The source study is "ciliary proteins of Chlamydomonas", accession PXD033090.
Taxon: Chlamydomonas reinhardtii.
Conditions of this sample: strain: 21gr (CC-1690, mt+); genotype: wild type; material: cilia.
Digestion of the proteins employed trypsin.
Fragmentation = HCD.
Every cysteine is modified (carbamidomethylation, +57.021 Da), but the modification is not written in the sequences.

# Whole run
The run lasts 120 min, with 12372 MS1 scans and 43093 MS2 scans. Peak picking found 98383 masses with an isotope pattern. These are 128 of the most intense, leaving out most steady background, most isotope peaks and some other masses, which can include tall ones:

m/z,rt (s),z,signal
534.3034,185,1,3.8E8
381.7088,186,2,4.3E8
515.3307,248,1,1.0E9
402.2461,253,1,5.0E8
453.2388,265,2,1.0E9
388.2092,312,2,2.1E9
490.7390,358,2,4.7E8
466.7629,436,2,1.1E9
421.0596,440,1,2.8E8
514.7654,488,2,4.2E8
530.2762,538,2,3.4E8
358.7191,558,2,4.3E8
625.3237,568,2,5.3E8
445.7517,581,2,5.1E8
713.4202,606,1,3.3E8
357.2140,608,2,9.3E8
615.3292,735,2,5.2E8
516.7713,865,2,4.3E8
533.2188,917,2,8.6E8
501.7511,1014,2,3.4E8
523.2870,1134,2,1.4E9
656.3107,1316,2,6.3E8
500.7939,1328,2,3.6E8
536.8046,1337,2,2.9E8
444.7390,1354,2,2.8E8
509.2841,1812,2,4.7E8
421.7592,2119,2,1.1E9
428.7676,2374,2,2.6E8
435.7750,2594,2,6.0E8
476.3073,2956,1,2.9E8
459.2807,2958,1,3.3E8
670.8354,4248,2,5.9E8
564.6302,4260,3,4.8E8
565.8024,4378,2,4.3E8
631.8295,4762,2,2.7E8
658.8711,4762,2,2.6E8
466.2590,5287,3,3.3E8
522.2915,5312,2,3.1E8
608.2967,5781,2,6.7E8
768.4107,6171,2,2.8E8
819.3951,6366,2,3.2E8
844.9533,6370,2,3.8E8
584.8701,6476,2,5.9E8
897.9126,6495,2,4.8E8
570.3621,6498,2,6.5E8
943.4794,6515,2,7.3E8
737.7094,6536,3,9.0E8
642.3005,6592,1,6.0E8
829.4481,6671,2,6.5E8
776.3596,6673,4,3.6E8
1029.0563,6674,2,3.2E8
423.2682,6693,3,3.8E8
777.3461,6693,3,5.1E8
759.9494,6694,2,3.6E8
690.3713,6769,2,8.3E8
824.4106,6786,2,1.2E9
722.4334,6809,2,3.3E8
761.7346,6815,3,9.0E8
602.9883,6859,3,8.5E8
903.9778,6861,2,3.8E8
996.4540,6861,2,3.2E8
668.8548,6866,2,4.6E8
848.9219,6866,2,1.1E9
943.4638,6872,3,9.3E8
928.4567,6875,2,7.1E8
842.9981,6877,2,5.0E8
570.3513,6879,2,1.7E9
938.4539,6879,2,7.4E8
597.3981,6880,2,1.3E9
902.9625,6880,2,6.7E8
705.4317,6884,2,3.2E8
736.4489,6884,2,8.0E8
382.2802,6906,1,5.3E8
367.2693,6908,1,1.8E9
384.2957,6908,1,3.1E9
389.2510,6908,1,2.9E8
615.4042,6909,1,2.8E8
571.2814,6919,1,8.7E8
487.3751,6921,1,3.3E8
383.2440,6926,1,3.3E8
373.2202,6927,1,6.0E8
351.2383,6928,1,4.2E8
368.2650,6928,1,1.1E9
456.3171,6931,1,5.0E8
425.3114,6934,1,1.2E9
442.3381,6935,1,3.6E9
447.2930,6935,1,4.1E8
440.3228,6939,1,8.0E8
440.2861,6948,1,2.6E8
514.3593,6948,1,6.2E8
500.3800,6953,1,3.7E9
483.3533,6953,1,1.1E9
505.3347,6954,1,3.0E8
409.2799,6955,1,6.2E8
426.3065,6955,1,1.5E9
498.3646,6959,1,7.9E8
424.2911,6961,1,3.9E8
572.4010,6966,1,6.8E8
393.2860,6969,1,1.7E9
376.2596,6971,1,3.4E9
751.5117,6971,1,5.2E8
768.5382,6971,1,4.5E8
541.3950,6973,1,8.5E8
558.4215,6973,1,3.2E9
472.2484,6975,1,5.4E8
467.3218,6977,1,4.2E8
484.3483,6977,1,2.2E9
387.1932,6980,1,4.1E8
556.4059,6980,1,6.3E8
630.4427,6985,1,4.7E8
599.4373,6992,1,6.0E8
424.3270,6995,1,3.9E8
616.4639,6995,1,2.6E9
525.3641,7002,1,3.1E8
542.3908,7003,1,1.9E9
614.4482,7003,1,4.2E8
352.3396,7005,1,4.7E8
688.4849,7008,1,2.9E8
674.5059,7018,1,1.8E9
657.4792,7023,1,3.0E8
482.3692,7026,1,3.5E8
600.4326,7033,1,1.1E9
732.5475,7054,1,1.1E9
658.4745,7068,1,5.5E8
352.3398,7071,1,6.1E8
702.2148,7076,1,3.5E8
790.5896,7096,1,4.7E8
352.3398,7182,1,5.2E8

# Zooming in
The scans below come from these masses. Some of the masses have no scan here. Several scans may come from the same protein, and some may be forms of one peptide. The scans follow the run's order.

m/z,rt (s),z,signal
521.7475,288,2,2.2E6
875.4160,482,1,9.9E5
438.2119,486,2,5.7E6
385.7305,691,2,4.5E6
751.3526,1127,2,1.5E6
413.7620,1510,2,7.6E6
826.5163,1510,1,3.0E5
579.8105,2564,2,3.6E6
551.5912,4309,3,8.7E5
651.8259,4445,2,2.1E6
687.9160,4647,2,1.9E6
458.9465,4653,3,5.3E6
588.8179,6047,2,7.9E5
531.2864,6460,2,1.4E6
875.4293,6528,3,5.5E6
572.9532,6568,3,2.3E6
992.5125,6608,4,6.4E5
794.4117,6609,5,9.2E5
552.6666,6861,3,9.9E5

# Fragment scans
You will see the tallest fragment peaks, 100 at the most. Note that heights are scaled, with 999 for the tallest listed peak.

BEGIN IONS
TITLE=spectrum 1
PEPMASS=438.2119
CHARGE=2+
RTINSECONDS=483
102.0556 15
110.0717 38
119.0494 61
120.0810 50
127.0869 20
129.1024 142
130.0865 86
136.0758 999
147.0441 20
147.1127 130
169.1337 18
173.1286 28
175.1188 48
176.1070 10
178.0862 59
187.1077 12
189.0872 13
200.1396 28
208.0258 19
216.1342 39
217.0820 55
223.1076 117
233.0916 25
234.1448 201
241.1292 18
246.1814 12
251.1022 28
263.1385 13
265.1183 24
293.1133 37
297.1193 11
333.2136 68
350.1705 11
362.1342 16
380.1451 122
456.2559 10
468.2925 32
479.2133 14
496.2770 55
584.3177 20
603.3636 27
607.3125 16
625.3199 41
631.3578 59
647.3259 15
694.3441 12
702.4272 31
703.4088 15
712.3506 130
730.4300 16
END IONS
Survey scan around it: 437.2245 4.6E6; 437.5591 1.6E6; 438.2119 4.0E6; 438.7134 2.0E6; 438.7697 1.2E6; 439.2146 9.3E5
Candidates: {"YSEYVSK": "high"}
Source protein: Dynein axonemal heavy chain 7 (CHLRE_05g244250v5, A0A2K3DSC5)
Fragment annotation: 102.0556 [E immonium], 129.1024 [y1-H2O], 130.0865 [y1-NH3], 136.0758 [Y immonium], 147.1127 [y1], 187.1077 [internal-VS], 189.0872 [internal-SE-CO], 216.1342 [y2-H2O], 217.0820 [internal-SE], 223.1076 [a2], 233.0916 [b2-H2O], 234.1448 [y2], 251.1022 [b2], 263.1385 [internal-YV], 265.1183 [internal-EY-CO], 293.1133 [internal-EY], 333.2136 [y3], 350.1705 [internal-YVS], 362.1342 [b3-H2O], 380.1451 [b3], 479.2133 [internal-SEYV], 496.2770 [y4], 607.3125 [y5-H2O], 625.3199 [y5], 694.3441 [y6-H2O], 712.3506 [y6]

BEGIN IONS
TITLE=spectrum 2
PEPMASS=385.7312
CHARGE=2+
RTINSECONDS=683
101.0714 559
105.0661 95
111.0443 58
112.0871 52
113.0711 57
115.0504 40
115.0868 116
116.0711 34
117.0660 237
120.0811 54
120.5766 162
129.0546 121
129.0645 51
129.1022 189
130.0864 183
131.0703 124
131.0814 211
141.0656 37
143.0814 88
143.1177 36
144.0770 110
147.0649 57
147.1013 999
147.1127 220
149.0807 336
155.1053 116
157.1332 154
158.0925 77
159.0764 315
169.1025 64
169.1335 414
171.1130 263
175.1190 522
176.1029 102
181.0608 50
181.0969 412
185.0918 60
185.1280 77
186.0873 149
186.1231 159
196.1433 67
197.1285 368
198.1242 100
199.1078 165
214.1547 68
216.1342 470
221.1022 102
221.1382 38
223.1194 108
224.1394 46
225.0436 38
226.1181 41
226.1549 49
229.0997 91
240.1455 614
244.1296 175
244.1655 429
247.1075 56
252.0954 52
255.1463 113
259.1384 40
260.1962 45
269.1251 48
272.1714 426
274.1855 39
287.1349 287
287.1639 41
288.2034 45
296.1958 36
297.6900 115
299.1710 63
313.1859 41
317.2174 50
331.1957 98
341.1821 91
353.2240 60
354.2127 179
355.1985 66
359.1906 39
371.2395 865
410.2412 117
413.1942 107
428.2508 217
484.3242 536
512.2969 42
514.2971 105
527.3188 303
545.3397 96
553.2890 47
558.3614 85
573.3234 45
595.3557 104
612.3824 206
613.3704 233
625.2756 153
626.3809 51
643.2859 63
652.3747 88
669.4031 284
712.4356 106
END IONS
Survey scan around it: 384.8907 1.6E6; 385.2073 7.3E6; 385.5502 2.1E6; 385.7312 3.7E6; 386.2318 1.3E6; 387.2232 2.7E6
Candidates: {"TGQLPVR": "high"}
Source protein: Dynein axonemal heavy chain 7 (CHLRE_05g244250v5, A0A2K3DSC5)
Fragment annotation: 101.0714 [Q immonium], 112.0871 [R-NH3 immonium], 131.0814 [a2], 141.0656 [b2-H2O], 158.0925 [y1-NH3], 159.0764 [b2], 175.1190 [y1], 259.1384 [a3], 269.1251 [b3-H2O], 274.1855 [y2], 287.1349 [b3], 299.1710 [internal-GQL], 354.2127 [y3-NH3], 371.2395 [y3], 484.3242 [y4], 595.3557 [y5-NH3], 612.3824 [y5], 652.3747 [y6-NH3], 669.4031 [y6]

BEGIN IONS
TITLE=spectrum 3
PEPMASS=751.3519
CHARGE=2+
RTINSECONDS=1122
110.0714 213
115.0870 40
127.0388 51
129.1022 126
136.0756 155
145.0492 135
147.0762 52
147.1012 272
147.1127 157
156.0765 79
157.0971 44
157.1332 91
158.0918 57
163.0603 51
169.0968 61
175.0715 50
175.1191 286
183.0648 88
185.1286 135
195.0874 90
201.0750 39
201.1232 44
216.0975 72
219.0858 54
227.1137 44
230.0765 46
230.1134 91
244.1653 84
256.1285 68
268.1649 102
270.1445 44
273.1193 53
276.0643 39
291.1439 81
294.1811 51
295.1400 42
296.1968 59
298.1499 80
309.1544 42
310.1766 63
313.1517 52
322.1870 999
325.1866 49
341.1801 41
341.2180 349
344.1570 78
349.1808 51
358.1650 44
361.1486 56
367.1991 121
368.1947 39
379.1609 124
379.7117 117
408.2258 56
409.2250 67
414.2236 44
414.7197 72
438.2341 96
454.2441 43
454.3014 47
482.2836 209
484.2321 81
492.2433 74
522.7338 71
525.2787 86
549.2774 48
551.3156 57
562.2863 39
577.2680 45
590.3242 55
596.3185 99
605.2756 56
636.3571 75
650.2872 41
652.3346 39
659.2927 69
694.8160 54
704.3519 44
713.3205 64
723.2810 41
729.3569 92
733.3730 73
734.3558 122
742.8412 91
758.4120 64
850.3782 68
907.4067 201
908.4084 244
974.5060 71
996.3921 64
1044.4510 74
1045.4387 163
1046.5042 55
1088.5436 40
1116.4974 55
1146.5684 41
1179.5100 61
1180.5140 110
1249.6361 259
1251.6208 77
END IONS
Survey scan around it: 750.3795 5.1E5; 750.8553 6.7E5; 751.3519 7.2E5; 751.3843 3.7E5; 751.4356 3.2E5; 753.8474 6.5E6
Candidates: {"LASNAHGHFEDFR picked at isotope +1": "medium", "LASN[Deamidated]AHGHFEDFR": "very low"}
Source protein: Dynein axonemal heavy chain 7 (CHLRE_05g244250v5, A0A2K3DSC5)
Fragment annotation under the best match: 110.0714 [H immonium], 157.1332 [a2], 158.0918 [y1-NH3], 175.1191 [y1], 185.1286 [b2], 244.1653 [a3], 273.1193 [internal-ASN], 322.1870 [y2], 344.1570 [internal-ASNA], 368.1947 [b4-H2O], 522.7338 [y8^2+], 577.2680 [b6-NH3], 650.2872 [y11-NH3^2+], 713.3205 [y5], 850.3782 [y6], 907.4067 [y7], 908.4084 [y7 13C], 1044.4510 [y8], 1179.5100 [b11], 1180.5140 [b11 13C]

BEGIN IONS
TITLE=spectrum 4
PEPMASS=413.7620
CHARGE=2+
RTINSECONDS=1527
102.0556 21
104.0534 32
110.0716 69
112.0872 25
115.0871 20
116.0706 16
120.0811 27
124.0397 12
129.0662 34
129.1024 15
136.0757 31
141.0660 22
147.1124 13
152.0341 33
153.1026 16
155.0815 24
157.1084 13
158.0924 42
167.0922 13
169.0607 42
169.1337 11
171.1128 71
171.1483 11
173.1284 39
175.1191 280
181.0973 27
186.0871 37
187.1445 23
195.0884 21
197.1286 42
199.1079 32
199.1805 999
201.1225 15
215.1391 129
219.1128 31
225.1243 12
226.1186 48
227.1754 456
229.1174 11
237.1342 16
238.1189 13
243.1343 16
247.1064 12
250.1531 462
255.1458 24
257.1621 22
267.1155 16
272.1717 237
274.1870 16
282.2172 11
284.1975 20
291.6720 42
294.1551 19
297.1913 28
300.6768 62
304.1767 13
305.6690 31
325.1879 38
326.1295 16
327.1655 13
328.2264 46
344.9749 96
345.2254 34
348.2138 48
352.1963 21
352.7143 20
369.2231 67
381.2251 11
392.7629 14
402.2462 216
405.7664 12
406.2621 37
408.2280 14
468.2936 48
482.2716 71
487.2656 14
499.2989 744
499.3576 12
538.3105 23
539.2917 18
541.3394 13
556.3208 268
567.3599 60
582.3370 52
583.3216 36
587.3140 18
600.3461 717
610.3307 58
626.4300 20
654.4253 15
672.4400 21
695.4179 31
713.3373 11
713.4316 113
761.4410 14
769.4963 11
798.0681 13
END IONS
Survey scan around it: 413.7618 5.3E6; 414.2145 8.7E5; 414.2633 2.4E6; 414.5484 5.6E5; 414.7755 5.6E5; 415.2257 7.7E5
Candidates: {"IITPGAVR": "high"}
Source protein: FAS1 domain-containing protein (CHLRE_12g492650v5, A0A2K3D1W6)
Fragment annotation: 112.0872 [R-NH3 immonium], 129.0662 [internal-GA], 155.0815 [internal-PG], 157.1084 [y1-H2O], 158.0924 [y1-NH3], 171.1128 [internal-AV], 175.1191 [y1], 181.0973 [internal-TP-H2O], 187.1445 [internal-IT-CO], 197.1286 [internal-IT-H2O], 199.1079 [internal-TP], 199.1805 [a2], 215.1391 [internal-IT], 226.1186 [internal-PGA], 227.1754 [b2], 250.1531 [y5^2+], 257.1621 [y2-NH3], 274.1870 [y2], 291.6720 [y6-H2O^2+], 300.6768 [y6^2+], 325.1879 [internal-PGAV], 327.1655 [internal-TPGA], 328.2264 [b3], 345.2254 [y3], 348.2138 [y7-H2O^2+], 402.2462 [y4], 482.2716 [y5-NH3], 499.2989 [y5], 582.3370 [y6-H2O], 583.3216 [y6-NH3], 600.3461 [y6], 695.4179 [y7-H2O], 713.4316 [y7]

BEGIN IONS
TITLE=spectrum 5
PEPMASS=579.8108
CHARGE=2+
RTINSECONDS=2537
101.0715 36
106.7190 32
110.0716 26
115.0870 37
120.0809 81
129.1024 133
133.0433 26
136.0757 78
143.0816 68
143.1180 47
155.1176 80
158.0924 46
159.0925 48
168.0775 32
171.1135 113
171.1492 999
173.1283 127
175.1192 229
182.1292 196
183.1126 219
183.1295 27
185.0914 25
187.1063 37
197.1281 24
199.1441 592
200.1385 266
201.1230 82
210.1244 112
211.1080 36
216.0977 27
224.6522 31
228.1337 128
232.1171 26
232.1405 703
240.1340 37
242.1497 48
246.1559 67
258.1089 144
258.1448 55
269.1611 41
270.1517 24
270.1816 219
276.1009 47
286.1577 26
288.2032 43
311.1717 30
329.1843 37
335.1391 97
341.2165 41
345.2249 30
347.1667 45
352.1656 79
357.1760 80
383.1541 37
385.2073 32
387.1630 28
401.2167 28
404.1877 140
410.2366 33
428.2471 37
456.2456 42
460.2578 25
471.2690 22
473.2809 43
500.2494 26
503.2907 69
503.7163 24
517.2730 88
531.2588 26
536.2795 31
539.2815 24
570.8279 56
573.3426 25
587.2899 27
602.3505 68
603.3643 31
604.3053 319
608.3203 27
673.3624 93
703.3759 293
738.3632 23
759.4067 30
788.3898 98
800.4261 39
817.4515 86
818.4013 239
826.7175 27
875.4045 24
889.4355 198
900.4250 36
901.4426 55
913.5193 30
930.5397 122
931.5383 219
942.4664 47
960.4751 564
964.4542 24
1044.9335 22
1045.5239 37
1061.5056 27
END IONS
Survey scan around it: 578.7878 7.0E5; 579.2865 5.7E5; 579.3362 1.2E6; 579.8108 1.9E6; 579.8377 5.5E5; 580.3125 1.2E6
Candidates: {"VVAADVSIGN[Deamidated]GR": "high"}
Source protein: FAS1 domain-containing protein (CHLRE_12g492650v5, A0A2K3D1W6)
Fragment annotation: 115.0870 [internal-AA-CO], 143.0816 [internal-AA], 143.1180 [internal-VA-CO], 158.0924 [y1-NH3], 171.1135 [internal-VA], 171.1492 [a2], 173.1283 [internal-SI-CO], 175.1192 [y1], 183.1126 [internal-SI-H2O], 187.1063 [internal-VS], 199.1441 [b2], 201.1230 [internal-SI], 232.1405 [y2], 240.1340 [internal-SIG-H2O], 242.1497 [internal-VAA], 258.1089 [internal-AAD], 258.1448 [internal-SIG], 270.1816 [b3], 341.2165 [b4], 347.1667 [y3], 357.1760 [internal-VAAD], 387.1630 [y4-NH3], 404.1877 [y4], 428.2471 [a5], 456.2456 [b5], 500.2494 [y5-NH3], 517.2730 [y5], 604.3053 [y6], 703.3759 [y7], 818.4013 [y8], 889.4355 [y9], 942.4664 [y10-H2O], 960.4751 [y10]

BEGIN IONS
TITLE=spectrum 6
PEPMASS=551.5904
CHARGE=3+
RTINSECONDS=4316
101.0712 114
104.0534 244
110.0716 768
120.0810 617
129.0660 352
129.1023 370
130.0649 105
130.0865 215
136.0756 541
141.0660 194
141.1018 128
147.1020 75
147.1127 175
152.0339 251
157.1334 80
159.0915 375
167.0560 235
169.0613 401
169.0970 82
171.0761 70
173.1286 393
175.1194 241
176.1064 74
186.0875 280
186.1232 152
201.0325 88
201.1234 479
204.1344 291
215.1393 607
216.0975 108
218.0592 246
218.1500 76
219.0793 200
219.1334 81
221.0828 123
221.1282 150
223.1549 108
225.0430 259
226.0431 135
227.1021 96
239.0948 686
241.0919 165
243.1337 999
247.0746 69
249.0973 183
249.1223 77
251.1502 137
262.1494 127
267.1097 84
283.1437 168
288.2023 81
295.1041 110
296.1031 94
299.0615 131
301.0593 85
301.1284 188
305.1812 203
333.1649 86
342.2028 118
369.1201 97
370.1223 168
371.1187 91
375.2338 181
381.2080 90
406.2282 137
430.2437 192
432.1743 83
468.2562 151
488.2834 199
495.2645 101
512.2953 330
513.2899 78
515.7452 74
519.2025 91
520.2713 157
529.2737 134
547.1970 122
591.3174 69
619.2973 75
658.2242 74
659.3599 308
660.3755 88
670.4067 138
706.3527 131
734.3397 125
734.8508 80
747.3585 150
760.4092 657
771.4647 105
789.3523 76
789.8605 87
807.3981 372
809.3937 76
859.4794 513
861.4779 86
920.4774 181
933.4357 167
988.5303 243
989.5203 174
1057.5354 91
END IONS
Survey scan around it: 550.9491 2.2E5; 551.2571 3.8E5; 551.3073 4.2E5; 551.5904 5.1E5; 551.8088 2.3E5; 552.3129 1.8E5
Candidates: {"GQDMYHITWNTTGK picked at isotope +1": "high"}
Source protein: Dynein axonemal heavy chain 7 (CHLRE_05g244250v5, A0A2K3DSC5)
Fragment annotation: 101.0712 [Q immonium], 104.0534 [M immonium], 110.0716 [H immonium], 129.1023 [y1-H2O], 130.0865 [y1-NH3], 136.0756 [Y immonium], 147.1127 [y1], 159.0915 [W immonium], 169.0613 [b2-NH3], 186.0875 [b2], 186.1232 [y2-H2O], 204.1344 [y2], 305.1812 [y3], 406.2282 [y4], 520.2713 [y5], 529.2737 [y9^2+], 547.1970 [internal-DMYH], 706.3527 [y6], 789.3523 [y13-NH3^2+], 789.8605 [y13-NH3^2+ 13C], 807.3981 [y7], 920.4774 [y8], 1057.5354 [y9]

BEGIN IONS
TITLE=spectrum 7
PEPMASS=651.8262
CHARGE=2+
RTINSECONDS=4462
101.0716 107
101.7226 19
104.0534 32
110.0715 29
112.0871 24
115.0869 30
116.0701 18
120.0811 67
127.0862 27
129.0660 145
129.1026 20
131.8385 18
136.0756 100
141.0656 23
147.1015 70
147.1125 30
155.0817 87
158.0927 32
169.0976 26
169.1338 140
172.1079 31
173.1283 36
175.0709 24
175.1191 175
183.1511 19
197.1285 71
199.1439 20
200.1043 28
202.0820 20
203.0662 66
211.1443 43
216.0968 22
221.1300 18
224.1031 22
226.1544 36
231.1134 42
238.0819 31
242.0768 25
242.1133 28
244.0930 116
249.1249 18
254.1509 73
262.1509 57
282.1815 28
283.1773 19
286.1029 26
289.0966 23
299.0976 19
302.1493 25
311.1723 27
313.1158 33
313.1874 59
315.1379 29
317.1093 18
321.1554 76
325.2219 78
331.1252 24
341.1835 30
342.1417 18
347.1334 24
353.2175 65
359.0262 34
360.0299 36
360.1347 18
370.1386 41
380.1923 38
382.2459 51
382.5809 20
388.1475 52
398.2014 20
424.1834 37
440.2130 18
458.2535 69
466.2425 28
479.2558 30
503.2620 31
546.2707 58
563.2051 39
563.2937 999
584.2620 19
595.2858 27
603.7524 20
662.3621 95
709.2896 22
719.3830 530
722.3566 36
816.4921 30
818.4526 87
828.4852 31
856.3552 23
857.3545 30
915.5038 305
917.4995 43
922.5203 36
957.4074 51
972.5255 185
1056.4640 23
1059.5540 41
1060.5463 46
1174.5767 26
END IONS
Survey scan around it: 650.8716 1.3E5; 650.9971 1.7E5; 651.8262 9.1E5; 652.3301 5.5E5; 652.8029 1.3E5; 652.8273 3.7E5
Candidates: {"GADSGPVGVPGFSR": "high"}
Source protein: Dynein axonemal heavy chain 7 (CHLRE_05g244250v5, A0A2K3DSC5)
Fragment annotation: 101.0716 [a2], 112.0871 [R-NH3 immonium], 120.0811 [F immonium], 127.0862 [internal-GP-CO], 129.0660 [b2], 155.0817 [internal-GP], 158.0927 [y1-NH3], 169.1338 [internal-PV-CO], 175.0709 [internal-DS-CO], 175.1191 [y1], 197.1285 [internal-PV], 203.0662 [internal-DS], 216.0968 [a3], 224.1031 [internal-SGP-H2O], 242.1133 [internal-SGP], 244.0930 [b3], 254.1509 [internal-GPV], 262.1509 [y2], 302.1493 [internal-PGF], 311.1723 [internal-GPVG], 313.1158 [b4-H2O], 331.1252 [b4], 341.1835 [internal-SGPV], 353.2175 [internal-PVGV], 370.1386 [b5-H2O], 388.1475 [b5], 458.2535 [y9^2+], 466.2425 [y4], 546.2707 [y5-NH3], 563.2937 [y5], 584.2620 [b7], 662.3621 [y6], 719.3830 [y7], 818.4526 [y8], 915.5038 [y9], 972.5255 [y10], 1059.5540 [y11], 1174.5767 [y12]

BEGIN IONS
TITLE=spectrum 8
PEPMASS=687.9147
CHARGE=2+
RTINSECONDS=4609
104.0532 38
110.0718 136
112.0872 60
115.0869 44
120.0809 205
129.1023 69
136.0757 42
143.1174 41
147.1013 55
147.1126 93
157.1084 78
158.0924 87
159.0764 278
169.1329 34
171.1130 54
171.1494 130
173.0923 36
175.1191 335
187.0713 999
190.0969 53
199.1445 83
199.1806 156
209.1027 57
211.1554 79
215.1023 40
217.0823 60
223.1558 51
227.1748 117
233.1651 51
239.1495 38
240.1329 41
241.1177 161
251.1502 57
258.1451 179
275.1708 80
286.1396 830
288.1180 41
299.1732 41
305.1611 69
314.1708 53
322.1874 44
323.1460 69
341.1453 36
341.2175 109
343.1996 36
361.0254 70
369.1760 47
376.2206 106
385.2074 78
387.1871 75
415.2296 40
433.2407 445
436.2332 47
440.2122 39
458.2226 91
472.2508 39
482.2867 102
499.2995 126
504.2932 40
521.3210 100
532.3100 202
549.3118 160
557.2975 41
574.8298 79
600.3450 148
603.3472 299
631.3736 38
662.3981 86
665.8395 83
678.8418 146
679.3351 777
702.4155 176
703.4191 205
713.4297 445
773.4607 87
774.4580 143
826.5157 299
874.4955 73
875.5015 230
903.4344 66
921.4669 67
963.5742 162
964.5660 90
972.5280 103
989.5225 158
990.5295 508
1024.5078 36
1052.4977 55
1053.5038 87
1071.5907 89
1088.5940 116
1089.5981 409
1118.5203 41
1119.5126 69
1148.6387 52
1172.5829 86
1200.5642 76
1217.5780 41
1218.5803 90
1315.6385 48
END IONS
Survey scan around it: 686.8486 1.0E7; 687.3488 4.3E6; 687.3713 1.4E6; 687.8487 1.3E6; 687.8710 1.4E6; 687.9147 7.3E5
Against scan 4, this peptide measures about 548.31 Da heavier. Shared peaks include scan 4's b2, y1, y5, y6 and y7. Moved by the same mass, divided by the ion's charge: that scan's y6^2+ to 574.8298 (y11^2+ here).
Candidates: {"ILNAHIITPGAVR": "high"}
Source protein: FAS1 domain-containing protein (CHLRE_12g492650v5, A0A2K3D1W6)
Fragment annotation: 110.0718 [H immonium], 112.0872 [R-NH3 immonium], 157.1084 [y1-H2O], 158.0924 [y1-NH3], 175.1191 [y1], 199.1806 [a2], 227.1748 [b2], 299.1732 [internal-LNA], 322.1874 [internal-AHI], 323.1460 [internal-NAH], 341.2175 [b3], 436.2332 [internal-LNAH], 482.2867 [y9^2+], 499.2995 [y5], 521.3210 [a5], 549.3118 [b5], 574.8298 [y11^2+], 600.3450 [y6], 631.3736 [y12^2+], 662.3981 [b6], 713.4297 [y7], 826.5157 [y8], 963.5742 [y9], 1148.6387 [y11]

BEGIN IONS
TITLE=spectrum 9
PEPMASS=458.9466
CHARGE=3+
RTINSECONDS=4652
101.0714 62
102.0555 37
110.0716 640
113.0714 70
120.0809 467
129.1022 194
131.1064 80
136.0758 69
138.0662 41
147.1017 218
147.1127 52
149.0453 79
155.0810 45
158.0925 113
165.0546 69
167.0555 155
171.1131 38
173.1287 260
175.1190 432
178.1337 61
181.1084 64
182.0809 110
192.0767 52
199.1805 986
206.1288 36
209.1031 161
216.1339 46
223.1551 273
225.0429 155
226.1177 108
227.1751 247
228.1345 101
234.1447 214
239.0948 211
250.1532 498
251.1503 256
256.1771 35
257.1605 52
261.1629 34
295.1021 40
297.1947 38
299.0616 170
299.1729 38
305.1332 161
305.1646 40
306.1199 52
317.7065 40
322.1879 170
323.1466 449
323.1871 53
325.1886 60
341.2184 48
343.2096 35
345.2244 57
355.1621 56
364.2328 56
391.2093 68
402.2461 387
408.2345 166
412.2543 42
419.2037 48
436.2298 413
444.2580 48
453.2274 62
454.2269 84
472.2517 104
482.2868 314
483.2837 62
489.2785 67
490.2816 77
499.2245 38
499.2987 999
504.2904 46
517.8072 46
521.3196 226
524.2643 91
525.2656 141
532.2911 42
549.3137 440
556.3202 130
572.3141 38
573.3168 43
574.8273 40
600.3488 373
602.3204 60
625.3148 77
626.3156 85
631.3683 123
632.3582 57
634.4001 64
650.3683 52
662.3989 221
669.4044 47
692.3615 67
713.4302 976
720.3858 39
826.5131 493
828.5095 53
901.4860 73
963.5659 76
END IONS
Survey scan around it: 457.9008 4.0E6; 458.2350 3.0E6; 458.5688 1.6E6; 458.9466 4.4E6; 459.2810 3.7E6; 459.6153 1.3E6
The same neutral mass as scan 8, at another charge. The peaks in common include scan 8's y5, y6, y7, y8, y9, y9^2+, y11^2+ and y12^2+.
Candidates: {"ILNAHIITPGAVR": "high"}
Source protein: FAS1 domain-containing protein (CHLRE_12g492650v5, A0A2K3D1W6)
Fragment annotation: 110.0716 [H immonium], 155.0810 [internal-PG], 158.0925 [y1-NH3], 171.1131 [internal-AV], 175.1190 [y1], 181.1084 [internal-AH-CO], 199.1805 [a2], 209.1031 [internal-AH], 223.1551 [internal-HI-CO], 226.1177 [internal-PGA], 227.1751 [b2], 228.1345 [internal-LN], 250.1532 [y5^2+], 251.1503 [internal-HI], 257.1605 [y2-NH3], 299.1729 [internal-LNA], 323.1466 [internal-NAH], 323.1871 [b6-NH3^2+], 325.1886 [internal-PGAV], 341.2184 [b3], 345.2244 [y3], 364.2328 [internal-HII], 402.2461 [y4], 412.2543 [b4], 436.2298 [internal-LNAH], 482.2868 [y9^2+], 499.2987 [y5], 517.8072 [y10^2+], 521.3196 [a5], 532.2911 [b5-NH3], 549.3137 [b5], 574.8273 [y11^2+], 600.3488 [y6], 631.3683 [y12^2+], 634.4001 [a6], 662.3989 [b6], 713.4302 [y7], 826.5131 [y8], 963.5659 [y9]
Another precursor seems to contribute: RVSEQFTAMFR [z=3] - 256.1771 [b2], 322.1879 [y2], 343.2096 [b3], 453.2274 [y3], 472.2517 [b4], 524.2643 [y4], 625.3148 [y5]

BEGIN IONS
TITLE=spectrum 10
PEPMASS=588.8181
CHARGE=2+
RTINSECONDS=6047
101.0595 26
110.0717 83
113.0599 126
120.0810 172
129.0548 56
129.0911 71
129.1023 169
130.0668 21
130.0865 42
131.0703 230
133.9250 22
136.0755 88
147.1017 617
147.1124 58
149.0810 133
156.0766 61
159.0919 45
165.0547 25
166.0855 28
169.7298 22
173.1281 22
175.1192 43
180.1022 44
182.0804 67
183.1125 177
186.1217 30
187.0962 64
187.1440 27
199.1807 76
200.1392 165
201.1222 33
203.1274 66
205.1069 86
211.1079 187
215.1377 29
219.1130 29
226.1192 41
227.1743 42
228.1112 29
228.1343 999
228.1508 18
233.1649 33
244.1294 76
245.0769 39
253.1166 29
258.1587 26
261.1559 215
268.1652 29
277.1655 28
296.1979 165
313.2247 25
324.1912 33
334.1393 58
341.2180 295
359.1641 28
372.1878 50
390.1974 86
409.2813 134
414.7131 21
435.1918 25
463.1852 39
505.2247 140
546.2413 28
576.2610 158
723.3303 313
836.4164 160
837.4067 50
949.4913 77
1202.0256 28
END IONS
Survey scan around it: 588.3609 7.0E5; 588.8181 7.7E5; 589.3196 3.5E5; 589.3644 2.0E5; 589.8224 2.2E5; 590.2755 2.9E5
Candidates: {"LNLLFADENK": "high"}
Source protein: Dynein axonemal heavy chain 7 (CHLRE_05g244250v5, A0A2K3DSC5)
Fragment annotation: 120.0810 [F immonium], 129.1023 [y1-H2O], 130.0865 [y1-NH3], 147.1124 [y1], 199.1807 [internal-LL-CO], 200.1392 [a2], 211.1079 [b2-NH3], 219.1130 [internal-FA], 227.1743 [internal-LL], 228.1343 [b2], 244.1294 [y2-NH3], 245.0769 [internal-DE], 261.1559 [y2], 313.2247 [a3], 324.1912 [b3-NH3], 334.1393 [internal-FAD], 341.2180 [b3], 372.1878 [y3-H2O], 390.1974 [y3], 463.1852 [internal-FADE], 505.2247 [y4], 576.2610 [y5], 723.3303 [y6], 836.4164 [y7], 949.4913 [y8]

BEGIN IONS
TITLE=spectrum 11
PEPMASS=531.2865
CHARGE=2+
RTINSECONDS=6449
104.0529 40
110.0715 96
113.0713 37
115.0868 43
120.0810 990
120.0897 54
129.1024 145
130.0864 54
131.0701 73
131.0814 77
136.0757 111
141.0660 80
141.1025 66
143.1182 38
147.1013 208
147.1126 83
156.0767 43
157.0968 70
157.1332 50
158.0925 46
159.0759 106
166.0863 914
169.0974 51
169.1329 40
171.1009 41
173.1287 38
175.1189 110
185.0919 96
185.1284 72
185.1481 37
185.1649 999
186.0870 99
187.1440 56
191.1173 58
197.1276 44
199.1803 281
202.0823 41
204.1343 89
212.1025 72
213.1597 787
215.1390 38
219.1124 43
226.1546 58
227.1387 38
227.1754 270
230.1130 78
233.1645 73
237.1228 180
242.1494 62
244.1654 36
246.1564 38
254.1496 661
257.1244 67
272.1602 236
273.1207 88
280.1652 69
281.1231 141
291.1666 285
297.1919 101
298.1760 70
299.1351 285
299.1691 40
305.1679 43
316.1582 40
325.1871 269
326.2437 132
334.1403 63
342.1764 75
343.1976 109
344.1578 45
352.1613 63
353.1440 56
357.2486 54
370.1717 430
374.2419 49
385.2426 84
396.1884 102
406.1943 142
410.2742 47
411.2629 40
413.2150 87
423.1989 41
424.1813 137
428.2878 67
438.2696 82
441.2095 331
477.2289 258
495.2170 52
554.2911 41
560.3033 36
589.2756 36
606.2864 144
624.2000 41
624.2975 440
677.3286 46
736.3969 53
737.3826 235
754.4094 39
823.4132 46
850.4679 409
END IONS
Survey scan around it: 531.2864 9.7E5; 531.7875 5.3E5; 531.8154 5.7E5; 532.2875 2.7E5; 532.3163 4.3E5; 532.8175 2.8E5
Candidates: {"GTILAPSNAAF": "high"}
Source protein: FAS1 domain-containing protein (CHLRE_12g492650v5, A0A2K3D1W6)
Fragment annotation: 120.0810 [F immonium], 131.0814 [a2], 141.0660 [b2-H2O], 159.0759 [b2], 166.0863 [y1], 219.1124 [y2-H2O], 237.1228 [y2], 244.1654 [a3], 254.1496 [b3-H2O], 257.1244 [internal-NAA], 272.1602 [b3], 273.1207 [internal-SNA], 281.1231 [internal-PSN-H2O], 299.1351 [internal-PSN], 344.1578 [internal-SNAA], 357.2486 [a4], 370.1717 [internal-APSN], 385.2426 [b4], 438.2696 [b5-H2O], 441.2095 [internal-PSNAA], 606.2864 [y6], 677.3286 [y7], 736.3969 [b8-H2O], 737.3826 [b8-NH3], 754.4094 [b8]

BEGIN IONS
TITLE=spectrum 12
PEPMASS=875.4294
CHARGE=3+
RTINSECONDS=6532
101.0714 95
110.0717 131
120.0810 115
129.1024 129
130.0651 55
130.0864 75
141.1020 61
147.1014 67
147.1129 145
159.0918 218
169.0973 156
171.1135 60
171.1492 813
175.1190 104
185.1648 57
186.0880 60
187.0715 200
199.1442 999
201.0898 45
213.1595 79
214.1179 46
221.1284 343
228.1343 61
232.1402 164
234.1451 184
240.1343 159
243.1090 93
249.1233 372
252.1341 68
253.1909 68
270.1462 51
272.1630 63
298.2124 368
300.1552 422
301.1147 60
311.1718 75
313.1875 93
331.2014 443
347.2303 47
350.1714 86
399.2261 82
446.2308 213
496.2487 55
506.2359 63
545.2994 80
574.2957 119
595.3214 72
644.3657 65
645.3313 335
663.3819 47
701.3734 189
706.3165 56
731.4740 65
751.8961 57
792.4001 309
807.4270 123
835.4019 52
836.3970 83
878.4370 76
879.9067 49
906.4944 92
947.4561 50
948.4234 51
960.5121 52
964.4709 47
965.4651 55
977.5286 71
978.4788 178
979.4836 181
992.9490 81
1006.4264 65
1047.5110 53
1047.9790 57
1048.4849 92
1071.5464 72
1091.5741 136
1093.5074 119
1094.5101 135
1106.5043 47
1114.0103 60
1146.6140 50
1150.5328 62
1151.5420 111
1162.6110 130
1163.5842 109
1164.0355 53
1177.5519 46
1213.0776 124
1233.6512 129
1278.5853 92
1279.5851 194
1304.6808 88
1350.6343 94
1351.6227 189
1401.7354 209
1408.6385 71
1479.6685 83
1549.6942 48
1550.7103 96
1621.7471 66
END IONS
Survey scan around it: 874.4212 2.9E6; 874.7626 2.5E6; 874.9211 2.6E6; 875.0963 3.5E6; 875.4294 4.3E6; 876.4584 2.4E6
Candidates: {"VVVVNQPEHAAAEGQ[Deamidated]DWFAQDVGR picked at isotope +1": "medium", "VVVVN[Deamidated]QPEHAAAEGQDWFAQDVGR picked at isotope +1": "very low", "VVVVNQPEHAAAEGQDWFAQDVGR picked at isotope +2": "very low"}
Source protein: Dynein axonemal heavy chain 7 (CHLRE_05g244250v5, A0A2K3DSC5)
Fragment annotation under the best match: 101.0714 [Q immonium], 110.0717 [H immonium], 120.0810 [F immonium], 159.0918 [W immonium], 171.1492 [a2], 175.1190 [y1], 187.0715 [internal-EG], 199.1442 [b2], 201.0898 [internal-AE], 214.1179 [internal-VN], 232.1402 [y2], 243.1090 [internal-NQ], 298.2124 [b3], 313.1875 [internal-VVN], 446.2308 [y4], 506.2359 [internal-PEHAA], 574.2957 [y5], 645.3313 [y6], 701.3734 [b14^2+], 792.4001 [y7], 879.9067 [y16^2+], 978.4788 [y8], 979.4836 [y8 13C], 992.9490 [y18^2+], 1047.9790 [y19-H2O^2+], 1048.4849 [y19-NH3^2+], 1093.5074 [y9], 1094.5101 [y9 13C], 1114.0103 [y20^2+], 1213.0776 [y22^2+], 1279.5851 [y11], 1401.7354 [b14], 1408.6385 [y12], 1479.6685 [y13], 1550.7103 [y14], 1621.7471 [y15]

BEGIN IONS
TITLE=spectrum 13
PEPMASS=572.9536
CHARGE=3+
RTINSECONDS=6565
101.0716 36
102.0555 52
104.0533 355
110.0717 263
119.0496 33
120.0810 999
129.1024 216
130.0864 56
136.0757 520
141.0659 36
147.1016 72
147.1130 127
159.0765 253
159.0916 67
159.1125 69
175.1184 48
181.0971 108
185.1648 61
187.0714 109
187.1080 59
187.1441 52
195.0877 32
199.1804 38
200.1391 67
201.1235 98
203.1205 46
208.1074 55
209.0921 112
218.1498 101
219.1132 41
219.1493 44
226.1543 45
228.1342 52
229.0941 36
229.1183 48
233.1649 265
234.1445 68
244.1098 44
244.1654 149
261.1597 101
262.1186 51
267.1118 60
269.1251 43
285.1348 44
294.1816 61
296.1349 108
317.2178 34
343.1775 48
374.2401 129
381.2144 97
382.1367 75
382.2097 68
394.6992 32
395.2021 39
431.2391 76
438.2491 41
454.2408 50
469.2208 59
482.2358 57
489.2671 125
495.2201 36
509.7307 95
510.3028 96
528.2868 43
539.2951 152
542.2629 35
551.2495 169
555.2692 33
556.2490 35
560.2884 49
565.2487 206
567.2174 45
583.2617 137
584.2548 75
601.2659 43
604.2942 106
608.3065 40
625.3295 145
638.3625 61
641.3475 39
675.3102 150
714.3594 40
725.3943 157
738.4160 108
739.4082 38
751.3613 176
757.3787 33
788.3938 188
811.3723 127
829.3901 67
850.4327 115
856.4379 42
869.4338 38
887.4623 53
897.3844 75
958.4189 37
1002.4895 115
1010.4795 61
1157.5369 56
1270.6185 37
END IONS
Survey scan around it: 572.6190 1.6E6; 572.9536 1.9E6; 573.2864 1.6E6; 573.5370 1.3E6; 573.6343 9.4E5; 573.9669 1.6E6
Candidates: {"QPFNNIDVLDEHFK picked at isotope +1": "high"}
Source protein: Dynein axonemal heavy chain 7 (CHLRE_05g244250v5, A0A2K3DSC5)
Fragment annotation: 101.0716 [a1], 102.0555 [E immonium], 110.0717 [H immonium], 120.0810 [F immonium], 129.1024 [y1-H2O], 130.0864 [y1-NH3], 147.1130 [y1], 208.1074 [b2-H2O], 209.0921 [b2-NH3], 294.1816 [y2], 382.1367 [internal-DEH], 394.6992 [y6^2+], 395.2021 [y6^2+ 13C], 431.2391 [y3], 469.2208 [b4-H2O], 495.2201 [internal-LDEH], 560.2884 [y4], 583.2617 [b5-H2O], 601.2659 [b5], 675.3102 [y5], 714.3594 [b6], 788.3938 [y6], 811.3723 [b7-H2O], 829.3901 [b7], 887.4623 [y7], 1002.4895 [y8]

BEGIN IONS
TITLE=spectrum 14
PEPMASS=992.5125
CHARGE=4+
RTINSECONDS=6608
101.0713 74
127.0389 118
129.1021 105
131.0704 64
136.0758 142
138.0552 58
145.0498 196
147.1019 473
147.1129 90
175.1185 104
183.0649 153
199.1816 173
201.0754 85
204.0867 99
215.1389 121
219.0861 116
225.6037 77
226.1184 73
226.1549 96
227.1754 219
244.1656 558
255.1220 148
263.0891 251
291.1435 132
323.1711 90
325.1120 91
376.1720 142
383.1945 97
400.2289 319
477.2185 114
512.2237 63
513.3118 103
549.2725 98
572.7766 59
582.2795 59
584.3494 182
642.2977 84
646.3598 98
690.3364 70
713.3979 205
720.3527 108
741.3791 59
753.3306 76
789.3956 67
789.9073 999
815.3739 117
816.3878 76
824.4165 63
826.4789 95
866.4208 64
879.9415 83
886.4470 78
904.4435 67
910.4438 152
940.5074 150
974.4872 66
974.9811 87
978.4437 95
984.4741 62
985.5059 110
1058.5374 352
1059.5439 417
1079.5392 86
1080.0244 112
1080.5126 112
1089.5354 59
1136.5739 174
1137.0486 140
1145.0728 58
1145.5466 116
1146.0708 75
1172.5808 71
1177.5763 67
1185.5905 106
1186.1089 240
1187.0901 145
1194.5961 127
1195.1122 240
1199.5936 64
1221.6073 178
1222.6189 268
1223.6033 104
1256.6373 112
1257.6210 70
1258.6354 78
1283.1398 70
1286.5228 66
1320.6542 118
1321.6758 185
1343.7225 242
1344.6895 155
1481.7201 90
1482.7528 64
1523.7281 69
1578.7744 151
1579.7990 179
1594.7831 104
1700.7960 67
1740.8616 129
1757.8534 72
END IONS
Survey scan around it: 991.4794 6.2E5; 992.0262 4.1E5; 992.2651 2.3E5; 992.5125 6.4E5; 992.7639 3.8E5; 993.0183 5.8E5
Candidates: {"QQDAAAHLAAANIQPVSHGSHALVPPQGCVNLEALPAGR picked at isotope +1": "fairly high"}
Source protein: Dynein axonemal heavy chain 7 (CHLRE_05g244250v5, A0A2K3DSC5)
Fragment annotation: 101.0713 [a1], 175.1185 [y1], 226.1184 [internal-PAG], 323.1711 [internal-PPQ], 400.2289 [y4], 513.3118 [y5], 572.7766 [b12-H2O^2+], 584.3494 [y6], 713.3979 [y7], 741.3791 [y14^2+], 789.9073 [y15^2+], 826.4789 [y8], 940.5074 [y9], 984.4741 [b20^2+], 1079.5392 [b22-H2O^2+], 1080.0244 [b22-NH3^2+], 1136.5739 [b23-NH3^2+], 1145.0728 [b23^2+], 1145.5466 [b12-NH3], 1185.5905 [b24-H2O^2+], 1186.1089 [b24-NH3^2+], 1194.5961 [b24^2+], 1256.6373 [y12], 1257.6210 [b13-H2O], 1258.6354 [b13-NH3], 1283.1398 [b26-NH3^2+], 1482.7528 [b15-H2O], 1578.7744 [y15]

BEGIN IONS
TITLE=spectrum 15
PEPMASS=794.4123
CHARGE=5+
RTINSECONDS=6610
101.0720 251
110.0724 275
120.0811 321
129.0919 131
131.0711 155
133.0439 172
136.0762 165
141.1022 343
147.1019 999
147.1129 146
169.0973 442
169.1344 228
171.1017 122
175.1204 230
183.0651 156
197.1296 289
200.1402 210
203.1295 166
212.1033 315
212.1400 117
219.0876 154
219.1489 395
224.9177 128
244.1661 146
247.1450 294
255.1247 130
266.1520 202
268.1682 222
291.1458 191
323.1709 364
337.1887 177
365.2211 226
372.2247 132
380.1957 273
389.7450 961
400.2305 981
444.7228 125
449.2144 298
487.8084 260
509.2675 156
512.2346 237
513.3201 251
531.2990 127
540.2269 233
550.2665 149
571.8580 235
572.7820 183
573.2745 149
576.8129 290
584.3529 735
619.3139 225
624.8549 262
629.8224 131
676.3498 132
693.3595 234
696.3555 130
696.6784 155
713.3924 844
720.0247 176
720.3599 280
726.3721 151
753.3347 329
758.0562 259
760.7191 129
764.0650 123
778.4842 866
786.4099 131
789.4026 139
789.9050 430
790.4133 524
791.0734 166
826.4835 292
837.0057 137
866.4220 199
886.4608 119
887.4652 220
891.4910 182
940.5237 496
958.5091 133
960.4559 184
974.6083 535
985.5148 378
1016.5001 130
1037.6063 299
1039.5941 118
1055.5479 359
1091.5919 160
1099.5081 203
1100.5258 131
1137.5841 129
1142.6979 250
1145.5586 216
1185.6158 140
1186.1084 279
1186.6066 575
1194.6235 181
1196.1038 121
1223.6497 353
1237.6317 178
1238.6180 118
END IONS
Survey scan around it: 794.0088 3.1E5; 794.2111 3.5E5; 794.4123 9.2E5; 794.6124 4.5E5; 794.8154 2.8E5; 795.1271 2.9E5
Candidates: {"QQDAAAHLAAANIQPVSHGSHALVPPQGCVNLEALPAGR picked at isotope +2": "fairly high"}
Source protein: Dynein axonemal heavy chain 7 (CHLRE_05g244250v5, A0A2K3DSC5)
Fragment annotation: 101.0720 [a1], 110.0724 [H immonium], 133.0439 [C(cam) immonium], 175.1204 [y1], 323.1709 [internal-PPQ], 380.1957 [internal-PPQG], 400.2305 [y4], 444.7228 [b9-H2O^2+], 513.3201 [y5], 540.2269 [internal-PPQGC], 572.7820 [b12-H2O^2+], 573.2745 [b12-NH3^2+], 584.3529 [y6], 629.8224 [b13-NH3^2+], 693.3595 [b14-H2O^2+], 696.3555 [y7-NH3], 713.3924 [y7], 760.7191 [y22^3+], 789.9050 [y15^2+], 790.4133 [p-H2O^5+], 826.4835 [y8], 887.4652 [y17-NH3^2+], 940.5237 [y9], 960.4559 [b10-NH3], 1039.5941 [y10], 1185.6158 [b24-H2O^2+], 1186.1084 [b24-NH3^2+], 1186.6066 [b24-NH3^2+ 13C], 1194.6235 [b24^2+], 1238.6180 [y12-H2O]

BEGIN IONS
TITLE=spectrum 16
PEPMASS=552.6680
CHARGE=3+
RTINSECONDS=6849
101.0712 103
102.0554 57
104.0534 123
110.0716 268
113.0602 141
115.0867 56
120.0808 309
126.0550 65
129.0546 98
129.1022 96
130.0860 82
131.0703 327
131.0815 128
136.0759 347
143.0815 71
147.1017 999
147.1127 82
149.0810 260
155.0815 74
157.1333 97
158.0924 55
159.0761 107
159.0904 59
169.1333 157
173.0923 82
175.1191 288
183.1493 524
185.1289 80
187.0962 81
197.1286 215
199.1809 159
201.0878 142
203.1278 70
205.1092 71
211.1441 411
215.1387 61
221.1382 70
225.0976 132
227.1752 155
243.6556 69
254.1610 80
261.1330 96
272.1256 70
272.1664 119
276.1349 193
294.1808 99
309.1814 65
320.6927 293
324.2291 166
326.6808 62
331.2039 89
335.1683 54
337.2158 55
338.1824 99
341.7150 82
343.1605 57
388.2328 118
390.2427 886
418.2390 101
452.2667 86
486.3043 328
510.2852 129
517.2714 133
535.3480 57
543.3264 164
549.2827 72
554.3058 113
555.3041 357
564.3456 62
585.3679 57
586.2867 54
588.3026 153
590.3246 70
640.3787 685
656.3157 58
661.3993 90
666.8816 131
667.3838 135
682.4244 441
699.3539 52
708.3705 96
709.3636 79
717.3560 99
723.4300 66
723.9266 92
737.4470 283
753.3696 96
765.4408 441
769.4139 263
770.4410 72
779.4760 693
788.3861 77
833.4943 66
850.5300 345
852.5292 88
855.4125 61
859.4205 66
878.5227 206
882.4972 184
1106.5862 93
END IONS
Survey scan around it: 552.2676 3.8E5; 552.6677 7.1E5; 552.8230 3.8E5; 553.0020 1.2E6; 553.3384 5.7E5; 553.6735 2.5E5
Candidates: {"LPLIISHIEPPLGTR": "high"}
Source protein: Voltage dependent calcium channel like 1 (CAV2, B9A0U9)
Fragment annotation: 102.0554 [E immonium], 110.0716 [H immonium], 158.0924 [y1-NH3], 175.1191 [y1], 183.1493 [a2], 211.1441 [b2], 272.1664 [y5^2+], 320.6927 [y6^2+], 324.2291 [b3], 338.1824 [internal-ISH], 510.2852 [y9^2+], 543.3264 [y5], 640.3787 [y6], 661.3993 [internal-PLIISH], 666.8816 [y12^2+], 667.3838 [y12^2+ 13C], 723.4300 [y13^2+], 723.9266 [y13^2+ 13C], 769.4139 [y7], 882.4972 [y8], 1106.5862 [y10]

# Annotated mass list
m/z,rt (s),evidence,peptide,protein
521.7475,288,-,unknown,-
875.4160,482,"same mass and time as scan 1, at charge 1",YSEYVSK,Dynein axonemal heavy chain 7 (A0A2K3DSC5)
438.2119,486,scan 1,YSEYVSK,Dynein axonemal heavy chain 7 (A0A2K3DSC5)
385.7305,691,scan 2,TGQLPVR,Dynein axonemal heavy chain 7 (A0A2K3DSC5)
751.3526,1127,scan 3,LASNAHGHFEDFR picked at isotope +1 (uncertain),Dynein axonemal heavy chain 7 (A0A2K3DSC5)
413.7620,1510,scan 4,IITPGAVR,FAS1 domain-containing protein (A0A2K3D1W6)
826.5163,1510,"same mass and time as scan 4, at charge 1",IITPGAVR,FAS1 domain-containing protein (A0A2K3D1W6)
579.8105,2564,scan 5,VVAADVSIGN[Deamidated]GR,FAS1 domain-containing protein (A0A2K3D1W6)
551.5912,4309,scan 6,GQDMYHITWNTTGK picked at isotope +1,Dynein axonemal heavy chain 7 (A0A2K3DSC5)
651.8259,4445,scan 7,GADSGPVGVPGFSR,Dynein axonemal heavy chain 7 (A0A2K3DSC5)
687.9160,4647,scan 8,ILNAHIITPGAVR,FAS1 domain-containing protein (A0A2K3D1W6)
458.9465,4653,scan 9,ILNAHIITPGAVR,FAS1 domain-containing protein (A0A2K3D1W6)
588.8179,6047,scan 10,LNLLFADENK,Dynein axonemal heavy chain 7 (A0A2K3DSC5)
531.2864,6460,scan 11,GTILAPSNAAF,FAS1 domain-containing protein (A0A2K3D1W6)
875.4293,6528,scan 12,VVVVNQPEHAAAEGQ[Deamidated]DWFAQDVGR picked at isotope +1 (uncertain),Dynein axonemal heavy chain 7 (A0A2K3DSC5)
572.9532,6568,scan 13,QPFNNIDVLDEHFK picked at isotope +1,Dynein axonemal heavy chain 7 (A0A2K3DSC5)
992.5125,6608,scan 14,QQDAAAHLAAANIQPVSHGSHALVPPQGCVNLEALPAGR picked at isotope +1,Dynein axonemal heavy chain 7 (A0A2K3DSC5)
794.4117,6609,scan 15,QQDAAAHLAAANIQPVSHGSHALVPPQGCVNLEALPAGR picked at isotope +2,Dynein axonemal heavy chain 7 (A0A2K3DSC5)
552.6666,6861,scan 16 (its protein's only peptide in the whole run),LPLIISHIEPPLGTR,CAV2 (rests on one peptide)

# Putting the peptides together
- Scans 1, 2, 3, 6, 7, 10, 12, 13, 14 and 15: 9 peptides of Dynein axonemal heavy chain 7 (CHLRE_05g244250v5, A0A2K3DSC5). These scans cover residues 205-211, 248-261, 282-295, 302-311, 334-354, 369-381 and 399-461 of its 4309 residues.
- Scans 4, 5, 8, 9 and 11: 4 peptides of FAS1 domain-containing protein (CHLRE_12g492650v5, A0A2K3D1W6). These scans cover residues 356-366, 440-451 and 543-555 of its 660 residues.